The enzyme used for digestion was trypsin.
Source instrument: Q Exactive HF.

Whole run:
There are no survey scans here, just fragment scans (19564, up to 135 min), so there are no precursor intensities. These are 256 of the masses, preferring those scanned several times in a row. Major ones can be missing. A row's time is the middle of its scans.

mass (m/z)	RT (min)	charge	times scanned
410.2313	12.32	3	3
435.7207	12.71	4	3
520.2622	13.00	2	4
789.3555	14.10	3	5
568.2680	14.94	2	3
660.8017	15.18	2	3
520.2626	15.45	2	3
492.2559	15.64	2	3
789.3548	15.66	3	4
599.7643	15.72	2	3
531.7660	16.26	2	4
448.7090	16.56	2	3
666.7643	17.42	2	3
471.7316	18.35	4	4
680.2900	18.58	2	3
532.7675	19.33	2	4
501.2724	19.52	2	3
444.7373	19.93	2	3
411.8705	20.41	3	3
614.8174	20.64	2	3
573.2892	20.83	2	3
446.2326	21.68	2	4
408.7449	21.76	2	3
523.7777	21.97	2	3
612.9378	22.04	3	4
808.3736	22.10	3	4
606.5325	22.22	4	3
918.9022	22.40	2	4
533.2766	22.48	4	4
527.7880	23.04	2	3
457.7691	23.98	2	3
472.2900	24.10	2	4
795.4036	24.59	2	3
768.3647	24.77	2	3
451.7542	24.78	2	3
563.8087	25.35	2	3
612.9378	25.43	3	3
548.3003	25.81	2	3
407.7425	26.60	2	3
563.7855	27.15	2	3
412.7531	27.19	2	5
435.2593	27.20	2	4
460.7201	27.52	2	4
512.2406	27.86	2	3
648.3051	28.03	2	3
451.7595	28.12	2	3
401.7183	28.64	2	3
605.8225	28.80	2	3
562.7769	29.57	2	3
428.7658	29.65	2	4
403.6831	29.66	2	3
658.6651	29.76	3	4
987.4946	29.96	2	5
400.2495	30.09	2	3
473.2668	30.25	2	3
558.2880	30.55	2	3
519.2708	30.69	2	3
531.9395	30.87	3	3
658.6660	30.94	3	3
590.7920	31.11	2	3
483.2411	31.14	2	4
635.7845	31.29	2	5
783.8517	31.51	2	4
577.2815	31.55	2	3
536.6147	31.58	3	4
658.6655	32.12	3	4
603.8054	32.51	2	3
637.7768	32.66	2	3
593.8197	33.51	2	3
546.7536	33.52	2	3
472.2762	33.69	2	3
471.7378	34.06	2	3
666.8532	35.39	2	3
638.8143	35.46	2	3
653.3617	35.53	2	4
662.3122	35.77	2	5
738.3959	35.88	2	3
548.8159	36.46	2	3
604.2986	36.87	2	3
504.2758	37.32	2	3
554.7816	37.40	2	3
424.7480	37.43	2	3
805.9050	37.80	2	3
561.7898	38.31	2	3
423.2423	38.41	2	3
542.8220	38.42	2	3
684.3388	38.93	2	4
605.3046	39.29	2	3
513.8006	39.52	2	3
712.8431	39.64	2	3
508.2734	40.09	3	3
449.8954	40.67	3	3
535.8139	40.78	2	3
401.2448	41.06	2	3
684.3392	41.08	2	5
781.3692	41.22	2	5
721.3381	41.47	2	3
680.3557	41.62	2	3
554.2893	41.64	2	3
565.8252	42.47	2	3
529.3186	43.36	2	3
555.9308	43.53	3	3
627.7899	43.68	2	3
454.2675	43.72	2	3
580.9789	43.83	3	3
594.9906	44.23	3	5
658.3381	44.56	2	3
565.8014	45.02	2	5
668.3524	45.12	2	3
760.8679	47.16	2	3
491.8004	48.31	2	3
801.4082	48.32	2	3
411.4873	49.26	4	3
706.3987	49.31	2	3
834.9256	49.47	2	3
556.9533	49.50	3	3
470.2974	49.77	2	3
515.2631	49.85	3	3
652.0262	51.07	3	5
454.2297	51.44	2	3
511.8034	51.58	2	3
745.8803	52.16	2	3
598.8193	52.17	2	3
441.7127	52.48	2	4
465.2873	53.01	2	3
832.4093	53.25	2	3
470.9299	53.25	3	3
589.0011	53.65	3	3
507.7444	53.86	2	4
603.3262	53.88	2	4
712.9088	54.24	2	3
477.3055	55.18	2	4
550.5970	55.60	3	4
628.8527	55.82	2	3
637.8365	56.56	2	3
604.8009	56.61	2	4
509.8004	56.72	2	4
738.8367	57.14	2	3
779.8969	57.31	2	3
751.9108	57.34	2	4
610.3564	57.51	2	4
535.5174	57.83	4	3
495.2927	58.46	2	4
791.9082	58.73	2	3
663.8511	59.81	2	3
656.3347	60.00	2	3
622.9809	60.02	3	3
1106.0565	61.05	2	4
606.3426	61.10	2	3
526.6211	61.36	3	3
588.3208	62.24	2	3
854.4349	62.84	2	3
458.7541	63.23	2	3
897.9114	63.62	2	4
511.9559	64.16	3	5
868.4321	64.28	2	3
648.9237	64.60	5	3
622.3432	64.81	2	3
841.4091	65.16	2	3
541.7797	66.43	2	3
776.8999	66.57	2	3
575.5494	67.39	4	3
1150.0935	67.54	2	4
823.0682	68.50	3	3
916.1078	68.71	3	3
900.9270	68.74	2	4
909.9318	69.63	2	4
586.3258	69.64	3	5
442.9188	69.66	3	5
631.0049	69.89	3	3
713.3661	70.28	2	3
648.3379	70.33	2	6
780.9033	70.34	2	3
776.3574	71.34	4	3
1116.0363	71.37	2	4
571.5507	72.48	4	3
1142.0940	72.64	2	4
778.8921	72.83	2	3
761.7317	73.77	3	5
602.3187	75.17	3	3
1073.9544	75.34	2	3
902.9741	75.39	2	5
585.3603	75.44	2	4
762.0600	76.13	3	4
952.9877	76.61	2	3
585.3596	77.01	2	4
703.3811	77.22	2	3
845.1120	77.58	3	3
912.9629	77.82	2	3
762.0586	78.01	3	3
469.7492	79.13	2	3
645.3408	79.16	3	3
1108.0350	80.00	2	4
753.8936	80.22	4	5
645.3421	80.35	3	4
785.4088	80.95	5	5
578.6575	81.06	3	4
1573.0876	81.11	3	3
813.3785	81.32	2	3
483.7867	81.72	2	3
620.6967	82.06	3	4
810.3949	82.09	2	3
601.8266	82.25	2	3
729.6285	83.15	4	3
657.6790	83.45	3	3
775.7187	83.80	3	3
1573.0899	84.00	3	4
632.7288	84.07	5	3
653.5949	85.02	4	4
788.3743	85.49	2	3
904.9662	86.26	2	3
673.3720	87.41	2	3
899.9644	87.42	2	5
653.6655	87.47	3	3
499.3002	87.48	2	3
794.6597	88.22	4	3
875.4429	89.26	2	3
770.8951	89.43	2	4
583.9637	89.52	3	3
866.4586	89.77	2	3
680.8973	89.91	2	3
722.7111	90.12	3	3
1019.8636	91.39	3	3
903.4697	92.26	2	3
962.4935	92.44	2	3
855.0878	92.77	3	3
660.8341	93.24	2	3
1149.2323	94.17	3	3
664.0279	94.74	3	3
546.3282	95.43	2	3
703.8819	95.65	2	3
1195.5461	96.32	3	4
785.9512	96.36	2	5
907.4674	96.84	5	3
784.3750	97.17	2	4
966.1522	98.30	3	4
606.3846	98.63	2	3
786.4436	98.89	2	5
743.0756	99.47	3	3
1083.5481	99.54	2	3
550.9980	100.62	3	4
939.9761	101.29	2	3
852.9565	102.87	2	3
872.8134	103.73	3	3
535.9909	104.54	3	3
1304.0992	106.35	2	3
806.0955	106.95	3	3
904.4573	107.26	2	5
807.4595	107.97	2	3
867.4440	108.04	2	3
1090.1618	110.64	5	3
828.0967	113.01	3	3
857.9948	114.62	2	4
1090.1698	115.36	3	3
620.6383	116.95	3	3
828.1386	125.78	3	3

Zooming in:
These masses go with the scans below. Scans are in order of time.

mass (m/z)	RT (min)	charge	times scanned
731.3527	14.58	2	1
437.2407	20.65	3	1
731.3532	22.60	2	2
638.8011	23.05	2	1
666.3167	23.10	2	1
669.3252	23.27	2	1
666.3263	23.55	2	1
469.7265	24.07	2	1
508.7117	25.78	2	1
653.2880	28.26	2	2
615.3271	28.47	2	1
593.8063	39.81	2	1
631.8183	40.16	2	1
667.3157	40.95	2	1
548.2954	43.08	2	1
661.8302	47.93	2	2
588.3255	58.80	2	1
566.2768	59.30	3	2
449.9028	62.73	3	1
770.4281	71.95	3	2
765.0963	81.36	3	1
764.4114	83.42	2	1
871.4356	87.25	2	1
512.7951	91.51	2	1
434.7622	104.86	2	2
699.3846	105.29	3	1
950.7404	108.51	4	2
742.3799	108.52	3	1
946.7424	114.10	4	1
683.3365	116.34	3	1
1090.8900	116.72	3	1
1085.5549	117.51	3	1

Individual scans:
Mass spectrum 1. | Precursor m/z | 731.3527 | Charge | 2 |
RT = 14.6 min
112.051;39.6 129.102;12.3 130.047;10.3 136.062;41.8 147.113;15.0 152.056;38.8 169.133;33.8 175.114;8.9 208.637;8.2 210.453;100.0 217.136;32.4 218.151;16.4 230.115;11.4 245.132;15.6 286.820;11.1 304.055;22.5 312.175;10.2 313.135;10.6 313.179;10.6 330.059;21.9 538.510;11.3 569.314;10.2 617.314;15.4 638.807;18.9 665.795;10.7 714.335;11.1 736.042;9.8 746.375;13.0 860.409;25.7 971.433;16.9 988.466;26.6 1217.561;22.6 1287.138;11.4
Peptide: LMTQQNENEGVAK
Probability correct: 0.99
Close rivals: -
Fragment annotation:
217.136  a2
988.466  y9
860.409  y8
1217.561  y11
971.433  y9-17
218.151  y2
245.132  b2
617.314  y6
147.113  y1
746.375  y7
129.102  y1-18
665.795  y12-18^2

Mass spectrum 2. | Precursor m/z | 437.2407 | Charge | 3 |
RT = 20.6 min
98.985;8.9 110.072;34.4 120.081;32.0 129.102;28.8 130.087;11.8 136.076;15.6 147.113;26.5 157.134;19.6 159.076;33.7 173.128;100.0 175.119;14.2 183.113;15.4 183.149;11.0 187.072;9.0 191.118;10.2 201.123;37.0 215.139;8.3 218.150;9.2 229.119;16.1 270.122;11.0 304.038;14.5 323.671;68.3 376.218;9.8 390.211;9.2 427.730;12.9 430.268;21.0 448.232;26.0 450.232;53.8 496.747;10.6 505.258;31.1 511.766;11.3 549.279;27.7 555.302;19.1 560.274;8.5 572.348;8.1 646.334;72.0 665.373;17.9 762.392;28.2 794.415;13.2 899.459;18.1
Peptide: SLPLHGETVASAK
Probability correct: 0.99
Close rivals: -
Fragment annotation:
173.128  a2
450.232  y9^2
201.123  b2
110.072  imm. H
129.102  y1-18
762.392  y8
147.113  y1
555.302  y11^2
899.459  y9
183.113  b2-18
130.087  y1-17
376.218  y4
218.150  y2

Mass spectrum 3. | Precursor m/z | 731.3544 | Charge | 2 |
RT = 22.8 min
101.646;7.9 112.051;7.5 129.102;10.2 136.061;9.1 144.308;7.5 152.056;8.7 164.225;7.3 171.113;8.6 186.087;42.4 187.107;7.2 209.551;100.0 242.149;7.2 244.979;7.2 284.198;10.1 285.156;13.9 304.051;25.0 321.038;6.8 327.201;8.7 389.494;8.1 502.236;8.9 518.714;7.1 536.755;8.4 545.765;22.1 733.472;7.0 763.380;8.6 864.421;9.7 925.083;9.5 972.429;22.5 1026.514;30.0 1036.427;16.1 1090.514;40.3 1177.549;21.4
Peptide: ANVSPETM[+15.9949]AGIEAR
Probability correct: 0.90
Close rivals: -
Fragment annotation:
186.087  b2
1090.514  y10
1026.514  y10-64
545.765  y10^2
1177.549  y11
285.156  b3
864.421  y8
763.380  y7
536.755  y10-18^2
242.149  int(AGI)

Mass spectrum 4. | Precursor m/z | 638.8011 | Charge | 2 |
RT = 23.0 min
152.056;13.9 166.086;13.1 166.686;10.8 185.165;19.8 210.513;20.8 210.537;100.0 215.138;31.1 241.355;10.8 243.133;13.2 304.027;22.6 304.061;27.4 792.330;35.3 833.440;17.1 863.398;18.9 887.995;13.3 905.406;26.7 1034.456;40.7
Peptide: IEELTEEEER
Probability correct: 0.90
Close rivals: -
Fragment annotation:
1034.456  y8
792.330  y6
215.138  a2
905.406  y7
243.133  b2

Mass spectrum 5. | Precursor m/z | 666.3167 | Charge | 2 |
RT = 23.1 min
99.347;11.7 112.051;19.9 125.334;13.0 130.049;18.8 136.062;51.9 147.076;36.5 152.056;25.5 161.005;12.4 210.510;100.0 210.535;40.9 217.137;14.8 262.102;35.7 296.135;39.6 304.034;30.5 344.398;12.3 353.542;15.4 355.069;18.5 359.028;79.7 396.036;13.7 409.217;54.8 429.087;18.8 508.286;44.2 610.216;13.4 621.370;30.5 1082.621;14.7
Peptide: ASHLVLTGGSM[+15.9949]DQ
Probability correct: 0.99
Close rivals: -
Fragment annotation:
409.217  b4
508.286  b5
296.135  b3
147.076  y1
262.102  y2
621.370  b6
130.049  y1-17
610.216  y6

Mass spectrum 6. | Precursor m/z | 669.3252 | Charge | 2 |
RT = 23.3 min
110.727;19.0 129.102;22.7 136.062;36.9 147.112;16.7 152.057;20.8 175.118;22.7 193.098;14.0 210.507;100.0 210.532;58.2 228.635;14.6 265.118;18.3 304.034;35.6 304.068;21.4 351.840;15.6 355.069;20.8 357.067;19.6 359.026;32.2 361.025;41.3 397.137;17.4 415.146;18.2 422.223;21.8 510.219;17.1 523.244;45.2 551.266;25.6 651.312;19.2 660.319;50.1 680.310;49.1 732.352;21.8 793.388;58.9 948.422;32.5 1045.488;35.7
Peptide: QSDTLIEESTSK
Probability correct: 0.90
Close rivals: -
Fragment annotation:
793.388  y7
660.319  p-18^2
680.310  y6
551.266  y5
129.102  y1-18
422.223  y4
415.146  b4-17
147.112  y1

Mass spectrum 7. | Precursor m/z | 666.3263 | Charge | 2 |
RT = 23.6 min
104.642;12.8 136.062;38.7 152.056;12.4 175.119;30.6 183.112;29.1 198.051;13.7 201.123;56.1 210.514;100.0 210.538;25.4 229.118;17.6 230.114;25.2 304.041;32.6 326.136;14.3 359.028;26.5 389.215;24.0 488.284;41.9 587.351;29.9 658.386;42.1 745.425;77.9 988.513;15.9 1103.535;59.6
Peptide: EVDDQSAVVVDR
Probability correct: 0.99
Close rivals: -
Fragment annotation:
745.425  y7
1103.535  y10
201.123  a2
658.386  y6
488.284  y4
175.119  y1
587.351  y5
389.215  y3
229.118  b2
988.513  y9
326.136  b3-18

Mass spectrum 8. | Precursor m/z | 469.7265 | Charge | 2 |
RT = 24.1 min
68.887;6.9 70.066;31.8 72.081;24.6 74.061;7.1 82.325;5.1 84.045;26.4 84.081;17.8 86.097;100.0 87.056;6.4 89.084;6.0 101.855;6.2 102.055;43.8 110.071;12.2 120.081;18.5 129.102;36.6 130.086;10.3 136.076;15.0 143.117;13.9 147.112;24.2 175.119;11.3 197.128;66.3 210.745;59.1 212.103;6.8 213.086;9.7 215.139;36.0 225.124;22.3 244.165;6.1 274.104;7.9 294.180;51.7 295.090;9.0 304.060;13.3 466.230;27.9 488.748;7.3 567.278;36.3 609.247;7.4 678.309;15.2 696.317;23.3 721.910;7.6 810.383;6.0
Peptide: ELETGDFK
Probability correct: 0.99
Close rivals: -
Fragment annotation:
86.097  imm. L/I
294.180  y2
102.055  a1
129.102  y1-18
567.278  y5
215.139  a2
466.230  y4
84.045  imm. E-18
147.112  y1
696.317  y6
225.124  b2-18
120.081  imm. F
84.081  imm. K-17
678.309  y6-18
130.086  y1-17
274.104  int(TGD)
74.061  imm. T

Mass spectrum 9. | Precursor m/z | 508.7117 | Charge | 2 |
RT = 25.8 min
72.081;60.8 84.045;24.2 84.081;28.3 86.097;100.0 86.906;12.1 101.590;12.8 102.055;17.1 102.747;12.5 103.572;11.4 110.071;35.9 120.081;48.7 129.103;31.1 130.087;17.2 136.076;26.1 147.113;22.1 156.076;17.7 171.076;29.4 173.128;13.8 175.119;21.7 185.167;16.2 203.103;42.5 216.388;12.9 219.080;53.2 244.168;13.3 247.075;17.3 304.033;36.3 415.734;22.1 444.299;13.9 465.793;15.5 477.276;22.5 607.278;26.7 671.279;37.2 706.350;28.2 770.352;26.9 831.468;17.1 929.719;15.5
Peptide: DMVDM[+15.9949]AYR
Probability correct: 0.55
Close rivals: something unlisted (prob. 0.45)
Fragment annotation:
72.081  imm. V
219.080  a2
671.279  y5
706.350  y6-64
770.352  y6
136.076  imm. Y
175.119  y1
247.075  b2

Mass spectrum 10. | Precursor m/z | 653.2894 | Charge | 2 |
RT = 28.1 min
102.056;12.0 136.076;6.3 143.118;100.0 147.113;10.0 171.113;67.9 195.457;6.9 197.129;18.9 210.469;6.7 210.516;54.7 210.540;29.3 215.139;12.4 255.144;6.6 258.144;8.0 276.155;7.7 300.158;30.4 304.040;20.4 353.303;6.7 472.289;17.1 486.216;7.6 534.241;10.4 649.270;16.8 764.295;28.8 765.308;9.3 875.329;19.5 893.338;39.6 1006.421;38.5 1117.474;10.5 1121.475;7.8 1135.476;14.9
Peptide: GLELEDDEEEK
Probability correct: 0.99
Close rivals: -
Fragment annotation:
143.118  a2
171.113  b2
893.338  y7
1006.421  y8
300.158  b3
764.295  y6
875.329  y7-18
649.270  y5
102.056  imm. E
534.241  y4
147.113  y1
258.144  y2-18
276.155  y2

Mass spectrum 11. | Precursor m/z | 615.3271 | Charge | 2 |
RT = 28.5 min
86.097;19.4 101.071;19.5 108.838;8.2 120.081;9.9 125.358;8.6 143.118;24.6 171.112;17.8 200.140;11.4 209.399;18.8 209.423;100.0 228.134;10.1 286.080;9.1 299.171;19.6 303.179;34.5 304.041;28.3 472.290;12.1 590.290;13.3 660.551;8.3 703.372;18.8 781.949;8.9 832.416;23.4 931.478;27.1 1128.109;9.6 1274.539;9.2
Peptide: AVQVELTADQR
Probability correct: 0.99
Close rivals: -
Fragment annotation:
303.179  y2
931.478  y8
143.118  a2
832.416  y7
299.171  b3
101.071  imm. Q
86.097  imm. L/I
703.372  y6
171.112  b2
590.290  y5
200.140  int(VQ-28)
228.134  int(VQ)

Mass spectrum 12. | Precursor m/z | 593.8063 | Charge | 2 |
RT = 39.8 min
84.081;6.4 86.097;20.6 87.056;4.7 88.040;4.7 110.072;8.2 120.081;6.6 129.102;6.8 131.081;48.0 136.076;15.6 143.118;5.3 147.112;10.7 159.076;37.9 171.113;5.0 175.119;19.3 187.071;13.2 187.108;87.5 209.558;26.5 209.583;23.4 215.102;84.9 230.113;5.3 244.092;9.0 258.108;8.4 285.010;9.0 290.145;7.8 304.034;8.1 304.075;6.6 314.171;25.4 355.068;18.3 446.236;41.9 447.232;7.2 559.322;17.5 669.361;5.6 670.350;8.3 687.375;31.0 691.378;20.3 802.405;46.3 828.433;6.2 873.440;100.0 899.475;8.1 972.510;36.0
Peptide: DVVADQLGVDR
Probability correct: 0.99
Close rivals: -
Fragment annotation:
873.440  y8
187.108  a2
215.102  b2
802.405  y7
446.236  y4
972.510  y9
687.375  y6
314.171  b3
86.097  imm. L/I
175.119  y1
559.322  y5
187.071  int(AD)
244.092  int(DQ)
670.350  y6-17
290.145  y2
669.361  y6-18
143.118  int(VA-28)
171.113  int(VA)
88.040  a1
Apparently also in the isolation window: SAADAEGYLAHPVNAYK [z=3] - y1 147.112, b2 159.076, b3 230.113, y6 691.378, y7 828.433, y8 899.475

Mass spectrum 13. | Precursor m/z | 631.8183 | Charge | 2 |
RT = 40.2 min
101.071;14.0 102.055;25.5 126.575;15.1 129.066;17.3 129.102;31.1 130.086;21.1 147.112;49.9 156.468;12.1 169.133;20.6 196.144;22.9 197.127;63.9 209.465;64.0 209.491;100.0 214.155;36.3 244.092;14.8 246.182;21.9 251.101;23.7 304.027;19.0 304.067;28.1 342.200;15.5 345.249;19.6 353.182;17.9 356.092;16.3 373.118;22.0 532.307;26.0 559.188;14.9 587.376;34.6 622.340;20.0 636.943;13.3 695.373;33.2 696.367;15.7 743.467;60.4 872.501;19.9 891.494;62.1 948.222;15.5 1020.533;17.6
Peptide: ENM[+15.9949]EGVLEVVK
Probability correct: 0.99
Close rivals: -
Fragment annotation:
743.467  y7
147.112  y1
587.376  y5
129.102  y1-18
102.055  a1
373.118  b3-18
246.182  y2
130.086  y1-17
872.501  y8
345.249  y3
342.200  int(VLE)
244.092  b2

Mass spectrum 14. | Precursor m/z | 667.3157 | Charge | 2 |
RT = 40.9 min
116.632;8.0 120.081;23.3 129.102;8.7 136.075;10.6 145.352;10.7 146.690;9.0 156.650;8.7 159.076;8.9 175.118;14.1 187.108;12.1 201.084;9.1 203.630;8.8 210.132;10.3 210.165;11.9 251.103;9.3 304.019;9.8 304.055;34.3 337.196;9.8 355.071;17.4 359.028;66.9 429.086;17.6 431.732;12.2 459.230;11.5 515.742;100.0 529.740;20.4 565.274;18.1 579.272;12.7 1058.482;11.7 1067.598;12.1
Peptide: no peptide assigned

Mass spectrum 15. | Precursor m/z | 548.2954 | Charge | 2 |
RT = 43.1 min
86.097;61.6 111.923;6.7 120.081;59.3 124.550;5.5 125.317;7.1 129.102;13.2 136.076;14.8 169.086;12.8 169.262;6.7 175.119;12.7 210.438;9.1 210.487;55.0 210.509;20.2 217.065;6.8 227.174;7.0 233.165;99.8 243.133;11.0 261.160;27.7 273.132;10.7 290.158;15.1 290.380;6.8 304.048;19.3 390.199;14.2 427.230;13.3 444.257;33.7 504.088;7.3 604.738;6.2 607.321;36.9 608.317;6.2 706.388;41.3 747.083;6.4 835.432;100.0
Peptide: FIEVYPATR
Probability correct: 0.99
Close rivals: -
Fragment annotation:
835.432  y7
233.165  a2
86.097  imm. L/I
120.081  imm. F
706.388  y6
607.321  y5
444.257  y4
261.160  b2
136.076  imm. Y
390.199  b3
427.230  y4-17
175.119  y1
243.133  int(IE)

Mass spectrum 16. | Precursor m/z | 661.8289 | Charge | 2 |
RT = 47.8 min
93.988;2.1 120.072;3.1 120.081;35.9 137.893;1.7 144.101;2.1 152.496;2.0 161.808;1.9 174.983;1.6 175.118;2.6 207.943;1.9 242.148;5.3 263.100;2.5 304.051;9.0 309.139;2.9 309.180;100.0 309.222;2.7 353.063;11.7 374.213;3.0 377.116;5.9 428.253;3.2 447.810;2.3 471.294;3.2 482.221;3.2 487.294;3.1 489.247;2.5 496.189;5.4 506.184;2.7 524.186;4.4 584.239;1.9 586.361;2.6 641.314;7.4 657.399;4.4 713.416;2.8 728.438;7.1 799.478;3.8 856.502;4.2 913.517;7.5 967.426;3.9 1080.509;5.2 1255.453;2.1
Peptide: FDM[+15.9949]GGAAAVLGAAR
Probability correct: 0.99
Close rivals: -
Fragment annotation:
120.081  imm. F
913.517  y11
728.438  y8
242.148  int(AAV)
524.186  b5
657.399  y7
856.502  y10
799.478  y9
487.294  y5
374.213  y4
175.118  y1
586.361  y6
263.100  b2

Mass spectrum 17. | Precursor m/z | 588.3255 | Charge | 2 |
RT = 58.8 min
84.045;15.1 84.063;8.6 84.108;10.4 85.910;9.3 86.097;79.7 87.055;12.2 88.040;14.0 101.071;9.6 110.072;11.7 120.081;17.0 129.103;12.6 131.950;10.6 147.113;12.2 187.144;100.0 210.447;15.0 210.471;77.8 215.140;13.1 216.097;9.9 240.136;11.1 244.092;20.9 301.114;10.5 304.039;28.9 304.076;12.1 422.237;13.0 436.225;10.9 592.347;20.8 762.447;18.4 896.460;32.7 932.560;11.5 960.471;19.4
Peptide: NEGLAVGLFQK
Probability correct: 0.99
Close rivals: -
Fragment annotation:
86.097  imm. L/I
244.092  b2
592.347  y5
762.447  y7
120.081  imm. F
84.045  imm. E-18
422.237  y3
129.103  y1-18
147.113  y1
87.055  a1
932.560  y9
301.114  b3
216.097  a2
101.071  imm. Q

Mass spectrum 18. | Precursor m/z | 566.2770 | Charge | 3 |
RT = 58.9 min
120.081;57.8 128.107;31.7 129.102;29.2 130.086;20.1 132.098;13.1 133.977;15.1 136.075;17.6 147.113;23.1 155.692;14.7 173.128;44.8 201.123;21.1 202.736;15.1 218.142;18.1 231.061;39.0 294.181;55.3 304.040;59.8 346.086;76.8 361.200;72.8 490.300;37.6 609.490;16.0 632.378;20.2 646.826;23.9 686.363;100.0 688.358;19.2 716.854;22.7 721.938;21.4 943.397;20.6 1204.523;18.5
Peptide: VTGM[+15.9949]DFFNHAAPVFK
Probability correct: 0.90
Close rivals: -
Fragment annotation:
120.081  imm. F
294.181  y2
173.128  a2
490.300  y4
129.102  y1-18
646.826  y11^2
147.113  y1
201.123  b2
632.378  y6
130.086  y1-17

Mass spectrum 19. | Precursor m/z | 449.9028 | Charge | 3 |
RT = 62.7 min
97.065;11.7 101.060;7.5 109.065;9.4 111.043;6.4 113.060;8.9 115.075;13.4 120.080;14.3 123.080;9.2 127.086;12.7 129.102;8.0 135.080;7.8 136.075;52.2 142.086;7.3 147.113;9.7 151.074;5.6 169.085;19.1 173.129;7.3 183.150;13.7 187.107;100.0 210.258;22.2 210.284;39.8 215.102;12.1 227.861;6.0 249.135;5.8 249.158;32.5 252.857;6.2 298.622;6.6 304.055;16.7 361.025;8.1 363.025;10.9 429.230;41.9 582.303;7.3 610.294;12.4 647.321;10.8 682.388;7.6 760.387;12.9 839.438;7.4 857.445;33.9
Peptide: DVYLPLDHFTK
Probability correct: 0.99
Close rivals: -
Fragment annotation:
187.107  a2
136.075  imm. Y
429.230  y7^2
857.445  y7
120.080  imm. F
760.387  y6
610.294  int(PLDHF)
215.102  b2
647.321  y5
147.113  y1
129.102  y1-18
839.438  y7-18

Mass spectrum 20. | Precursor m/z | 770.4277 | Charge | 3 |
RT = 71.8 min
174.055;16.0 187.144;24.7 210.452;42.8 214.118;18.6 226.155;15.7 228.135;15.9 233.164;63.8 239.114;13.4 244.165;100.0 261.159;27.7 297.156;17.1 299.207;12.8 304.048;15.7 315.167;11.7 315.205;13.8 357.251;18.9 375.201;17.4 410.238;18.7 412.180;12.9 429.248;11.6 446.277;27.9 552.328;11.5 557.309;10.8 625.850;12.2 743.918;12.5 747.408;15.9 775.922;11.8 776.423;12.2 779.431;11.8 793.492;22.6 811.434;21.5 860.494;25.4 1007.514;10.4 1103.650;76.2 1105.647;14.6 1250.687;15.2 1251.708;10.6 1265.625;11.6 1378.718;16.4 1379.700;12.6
Peptide: FLGGVTIASGGVM[+15.9949]PNVHSVLLPK
Probability correct: 0.90
Close rivals: -
Fragment annotation:
244.165  y2
1103.650  y10
233.164  a2
261.159  b2
793.492  y7
811.434  y16^2
357.251  y3
214.118  int(NV)
375.201  b4
228.135  int(LGG)
226.155  y2-18
1250.687  y11
743.918  y15-64^2
776.423  y15^2 iso1
625.850  y11^2
775.922  y15^2
315.167  int(GGVT)
552.328  y10^2
557.309  b6-18

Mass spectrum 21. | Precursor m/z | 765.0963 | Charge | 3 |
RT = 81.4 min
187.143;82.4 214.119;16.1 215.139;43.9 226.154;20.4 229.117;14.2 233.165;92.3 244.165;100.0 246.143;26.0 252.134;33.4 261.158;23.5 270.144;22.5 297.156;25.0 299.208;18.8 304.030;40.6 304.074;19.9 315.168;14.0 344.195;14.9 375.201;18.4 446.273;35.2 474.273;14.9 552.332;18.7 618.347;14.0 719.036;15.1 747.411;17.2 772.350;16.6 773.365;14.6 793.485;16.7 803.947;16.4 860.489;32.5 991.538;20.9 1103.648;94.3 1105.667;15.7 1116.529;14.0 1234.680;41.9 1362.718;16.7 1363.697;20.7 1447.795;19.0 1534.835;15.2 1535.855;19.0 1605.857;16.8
Compared with scan 20, the neutral mass is about 15.99 Da lighter. Shared peaks include scan 20's b2, b4, y2, y7, y10 and y10^2. Shifted by that mass: that scan's y11 to 1234.680.
Peptide: FLGGVTIASGGVMPNVHSVLLPK
Probability correct: 0.90
Close rivals: -
Fragment annotation:
244.165  y2
1103.648  y10
233.165  a2
187.143  int(TI-28)
215.139  int(TI)
1234.680  y11
446.273  a5
261.158  b2
226.154  y2-18
1447.795  y14
552.332  y10^2
375.201  b4
1605.857  y16
793.485  y7
214.119  int(NV)
1534.835  y15
474.273  b5
315.168  int(GGVT)

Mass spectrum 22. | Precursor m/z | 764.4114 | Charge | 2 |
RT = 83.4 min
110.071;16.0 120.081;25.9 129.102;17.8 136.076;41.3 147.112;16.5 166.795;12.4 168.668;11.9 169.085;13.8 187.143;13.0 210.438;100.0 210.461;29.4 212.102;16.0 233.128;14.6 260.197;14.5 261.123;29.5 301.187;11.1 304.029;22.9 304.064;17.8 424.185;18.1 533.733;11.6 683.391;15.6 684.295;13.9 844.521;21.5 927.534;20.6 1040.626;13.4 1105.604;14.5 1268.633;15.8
Peptide: YPYLM[+15.9949]LGDSLVLK
Probability correct: 0.90
Close rivals: -
Fragment annotation:
136.076  imm. Y
261.123  b2
844.521  y8
424.185  b3
129.102  y1-18
147.112  y1
1268.633  b11
233.128  a2
260.197  y2
684.295  b5

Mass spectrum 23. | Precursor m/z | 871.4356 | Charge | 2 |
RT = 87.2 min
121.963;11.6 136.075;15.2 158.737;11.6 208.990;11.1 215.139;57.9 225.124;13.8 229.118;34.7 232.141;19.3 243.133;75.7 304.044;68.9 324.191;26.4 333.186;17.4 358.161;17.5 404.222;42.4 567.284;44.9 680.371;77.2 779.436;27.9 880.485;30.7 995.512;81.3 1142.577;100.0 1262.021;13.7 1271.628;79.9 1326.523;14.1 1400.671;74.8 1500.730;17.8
Peptide: ELVEEFDTVLYATGR
Probability correct: 0.99
Close rivals: -
Fragment annotation:
1142.577  y10
995.512  y9
1271.628  y11
680.371  y6
243.133  b2
1400.671  y12
215.139  a2
567.284  y5
404.222  y4
229.118  int(VE)
880.485  y8
779.436  y7
324.191  b3-18
232.141  y2
358.161  int(VEE)
333.186  y3
136.075  imm. Y
225.124  b2-18

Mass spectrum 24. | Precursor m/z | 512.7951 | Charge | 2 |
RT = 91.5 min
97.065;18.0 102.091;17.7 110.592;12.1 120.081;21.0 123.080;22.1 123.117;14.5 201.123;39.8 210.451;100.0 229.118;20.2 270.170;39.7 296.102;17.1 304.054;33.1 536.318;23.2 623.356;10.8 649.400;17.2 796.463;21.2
Peptide: DIFLFITR
Probability correct: 0.90
Close rivals: -
Fragment annotation:
201.123  a2
536.318  y4
796.463  y6
120.081  imm. F
229.118  b2
649.400  y5

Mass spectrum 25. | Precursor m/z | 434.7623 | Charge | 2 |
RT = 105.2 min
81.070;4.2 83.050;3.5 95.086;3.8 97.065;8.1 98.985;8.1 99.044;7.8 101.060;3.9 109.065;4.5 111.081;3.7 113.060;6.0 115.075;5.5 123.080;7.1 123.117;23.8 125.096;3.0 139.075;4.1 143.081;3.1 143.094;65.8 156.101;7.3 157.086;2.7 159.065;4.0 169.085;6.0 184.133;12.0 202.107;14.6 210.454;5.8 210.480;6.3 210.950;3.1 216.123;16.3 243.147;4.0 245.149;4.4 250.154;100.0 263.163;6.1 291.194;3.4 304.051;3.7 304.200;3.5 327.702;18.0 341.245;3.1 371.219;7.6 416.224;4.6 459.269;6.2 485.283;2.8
Peptide: no reliable match

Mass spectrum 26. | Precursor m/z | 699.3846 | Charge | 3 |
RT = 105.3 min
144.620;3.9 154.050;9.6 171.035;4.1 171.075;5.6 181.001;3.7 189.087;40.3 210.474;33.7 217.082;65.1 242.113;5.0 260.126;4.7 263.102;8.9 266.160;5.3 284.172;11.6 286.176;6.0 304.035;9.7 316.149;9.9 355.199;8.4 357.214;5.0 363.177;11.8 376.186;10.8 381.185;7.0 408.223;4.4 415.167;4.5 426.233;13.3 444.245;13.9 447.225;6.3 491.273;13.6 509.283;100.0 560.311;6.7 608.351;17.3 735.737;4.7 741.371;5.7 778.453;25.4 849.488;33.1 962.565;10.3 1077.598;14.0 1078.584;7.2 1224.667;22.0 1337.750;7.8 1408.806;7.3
Peptide: SEVSATLAIFDIAGLVPGAHK
Probability correct: 0.99
Close rivals: -
Fragment annotation:
509.283  y5
217.082  b2
189.087  a2
849.488  y9
778.453  y8
1224.667  y12
608.351  y6
1077.598  y11
363.177  int(PGAH)
284.172  y2
376.186  int(IFD)
962.565  y10
316.149  b3
263.102  int(FD)
1337.750  y13
1408.806  y14
447.225  int(AIFD)
286.176  int(ATL)
741.371  b8-18
266.160  y2-18
357.214  int(ATLA)

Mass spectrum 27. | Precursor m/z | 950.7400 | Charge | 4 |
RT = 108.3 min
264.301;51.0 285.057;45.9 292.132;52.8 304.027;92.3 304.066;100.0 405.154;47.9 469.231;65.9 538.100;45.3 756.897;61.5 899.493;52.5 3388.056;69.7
Peptide: AYGLTTPEEIVAPSLM[+15.9949]AQNATLPFAHIDM[+15.9949]LGRLLN
Probability correct: 0.60
Close rivals: something unlisted (prob. 0.40)
Fragment annotation:
469.231  int(PEEI)
756.897  y13^2
292.132  b3
899.493  y16^2

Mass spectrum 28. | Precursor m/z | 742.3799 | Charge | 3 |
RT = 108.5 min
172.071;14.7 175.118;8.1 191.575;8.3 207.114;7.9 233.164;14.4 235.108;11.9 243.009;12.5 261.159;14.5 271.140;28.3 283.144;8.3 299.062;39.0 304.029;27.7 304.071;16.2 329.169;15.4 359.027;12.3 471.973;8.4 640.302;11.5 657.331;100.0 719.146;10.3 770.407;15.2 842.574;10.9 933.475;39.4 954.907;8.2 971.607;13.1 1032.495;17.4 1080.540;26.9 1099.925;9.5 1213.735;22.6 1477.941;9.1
Peptide: LFSLGDDVNALFYLPEQQR
Probability correct: 0.90
Close rivals: -
Fragment annotation:
657.331  y5
933.475  y7
1080.540  y8
1032.495  b10
329.169  y5^2
770.407  y6
261.159  b2
233.164  a2
235.108  int(FS)
640.302  y5-17
175.118  y1
207.114  int(FS-28)

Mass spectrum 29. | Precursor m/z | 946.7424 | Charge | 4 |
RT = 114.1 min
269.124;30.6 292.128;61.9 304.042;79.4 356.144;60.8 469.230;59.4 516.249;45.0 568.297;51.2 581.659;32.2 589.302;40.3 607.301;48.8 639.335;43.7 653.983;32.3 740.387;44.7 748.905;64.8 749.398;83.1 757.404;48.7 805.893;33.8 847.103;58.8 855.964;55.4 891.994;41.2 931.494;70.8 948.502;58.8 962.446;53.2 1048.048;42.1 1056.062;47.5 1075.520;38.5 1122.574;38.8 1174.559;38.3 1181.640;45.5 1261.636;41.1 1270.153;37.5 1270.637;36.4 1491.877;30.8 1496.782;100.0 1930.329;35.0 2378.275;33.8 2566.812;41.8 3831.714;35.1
Peptide: AYGLTTPEEIVAPSLM[+15.9949]AQNATLPFAHIDMLGRLLN
Probability correct: 0.90
Close rivals: -
Fragment annotation:
1496.782  y13
931.494  y8
748.905  y13^2
292.128  b3
356.144  int(PEE)
847.103  y23^3
948.502  y17^2
855.964  y15^2
962.446  b9
607.301  b6
1181.640  y10
740.387  y13-17^2
1048.048  y19^2
1261.636  y23-17^2
1075.520  b10
1270.153  y23^2

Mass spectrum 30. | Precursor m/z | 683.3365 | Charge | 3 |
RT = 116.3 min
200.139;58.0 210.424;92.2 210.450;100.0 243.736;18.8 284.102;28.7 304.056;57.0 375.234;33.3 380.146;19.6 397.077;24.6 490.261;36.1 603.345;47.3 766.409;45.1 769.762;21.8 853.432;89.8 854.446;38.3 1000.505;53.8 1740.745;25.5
Peptide: NITYDVNDLFSYIDSLR
Probability correct: 0.90
Close rivals: -
Fragment annotation:
853.432  y7
200.139  a2
1000.505  y8
603.345  y5
766.409  y6
490.261  y4
375.234  y3
380.146  int(TYD)

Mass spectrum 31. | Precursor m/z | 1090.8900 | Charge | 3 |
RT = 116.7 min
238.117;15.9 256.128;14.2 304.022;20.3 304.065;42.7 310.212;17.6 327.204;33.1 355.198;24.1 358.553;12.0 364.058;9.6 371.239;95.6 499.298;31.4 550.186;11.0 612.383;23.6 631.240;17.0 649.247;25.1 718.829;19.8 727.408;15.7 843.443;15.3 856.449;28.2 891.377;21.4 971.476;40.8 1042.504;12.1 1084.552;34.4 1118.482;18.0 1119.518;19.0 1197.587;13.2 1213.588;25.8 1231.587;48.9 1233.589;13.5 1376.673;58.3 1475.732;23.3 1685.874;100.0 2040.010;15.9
Peptide: M[+15.9949]SDEAVLELNIPTGVPLVYELDEDLQPVR
Probability correct: 0.99
Close rivals: -
Fragment annotation:
1685.874  y14
371.239  y3
1376.673  y11
1231.587  b11
971.476  y8
1084.552  y9
499.298  y4
856.449  y7
1213.588  y10
649.247  b6
355.198  y6-18^2
612.383  y5
1475.732  y12
891.377  b8
1118.482  b10
310.212  int(VPL)
631.240  b6-18
238.117  int(PTG-18)
2040.010  b19-18
727.408  y6
843.443  y14^2
256.128  int(PTG)
550.186  b5

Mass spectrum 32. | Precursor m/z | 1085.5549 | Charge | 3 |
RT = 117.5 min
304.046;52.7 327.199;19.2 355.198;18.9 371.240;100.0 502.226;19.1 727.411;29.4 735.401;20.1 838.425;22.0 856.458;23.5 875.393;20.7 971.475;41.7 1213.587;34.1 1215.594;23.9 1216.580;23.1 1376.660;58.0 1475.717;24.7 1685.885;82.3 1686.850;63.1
Against scan 31, this peptide measures about 16.01 Da lighter. Shared peaks include scan 31's y3, y6, y7, y8, y10, y11, y12 and y14. Shifted by that mass: that scan's b11 to 1215.594.
Peptide: MSDEAVLELNIPTGVPLVYELDEDLQPVR
Probability correct: 0.90
Close rivals: -
Fragment annotation:
371.240  y3
1685.885  y14
1376.660  y11
971.475  y8
1213.587  y10
727.411  y6
1475.717  y12
1215.594  b11
856.458  y7
838.425  y7-18
875.393  b8
355.198  y6-18^2

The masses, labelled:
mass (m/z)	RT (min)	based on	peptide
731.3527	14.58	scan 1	LMTQQNENEGVAK
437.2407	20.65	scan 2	SLPLHGETVASAK
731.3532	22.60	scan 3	ANVSPETM[+15.9949]AGIEAR
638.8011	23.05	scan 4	IEELTEEEER
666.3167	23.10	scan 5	ASHLVLTGGSM[+15.9949]DQ
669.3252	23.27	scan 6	QSDTLIEESTSK
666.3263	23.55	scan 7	EVDDQSAVVVDR
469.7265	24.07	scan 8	ELETGDFK
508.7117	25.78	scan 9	DMVDM[+15.9949]AYR (uncertain)
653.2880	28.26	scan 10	GLELEDDEEEK
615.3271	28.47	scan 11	AVQVELTADQR
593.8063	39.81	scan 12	DVVADQLGVDR
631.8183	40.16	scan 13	ENM[+15.9949]EGVLEVVK
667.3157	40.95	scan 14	unknown
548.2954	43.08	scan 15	FIEVYPATR
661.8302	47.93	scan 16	FDM[+15.9949]GGAAAVLGAAR
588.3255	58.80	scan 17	NEGLAVGLFQK
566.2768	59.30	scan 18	VTGM[+15.9949]DFFNHAAPVFK
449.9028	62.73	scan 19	DVYLPLDHFTK
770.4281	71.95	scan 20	FLGGVTIASGGVM[+15.9949]PNVHSVLLPK
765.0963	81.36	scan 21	FLGGVTIASGGVMPNVHSVLLPK
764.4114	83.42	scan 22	YPYLM[+15.9949]LGDSLVLK
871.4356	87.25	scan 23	ELVEEFDTVLYATGR
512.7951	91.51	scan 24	DIFLFITR
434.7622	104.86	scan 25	unknown
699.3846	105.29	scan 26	SEVSATLAIFDIAGLVPGAHK
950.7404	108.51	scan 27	AYGLTTPEEIVAPSLM[+15.9949]AQNATLPFAHIDM[+15.9949]LGRLLN (uncertain)
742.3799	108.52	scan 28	LFSLGDDVNALFYLPEQQR
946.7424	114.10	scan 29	AYGLTTPEEIVAPSLM[+15.9949]AQNATLPFAHIDMLGRLLN
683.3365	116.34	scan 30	NITYDVNDLFSYIDSLR
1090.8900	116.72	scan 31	M[+15.9949]SDEAVLELNIPTGVPLVYELDEDLQPVR
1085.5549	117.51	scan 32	MSDEAVLELNIPTGVPLVYELDEDLQPVR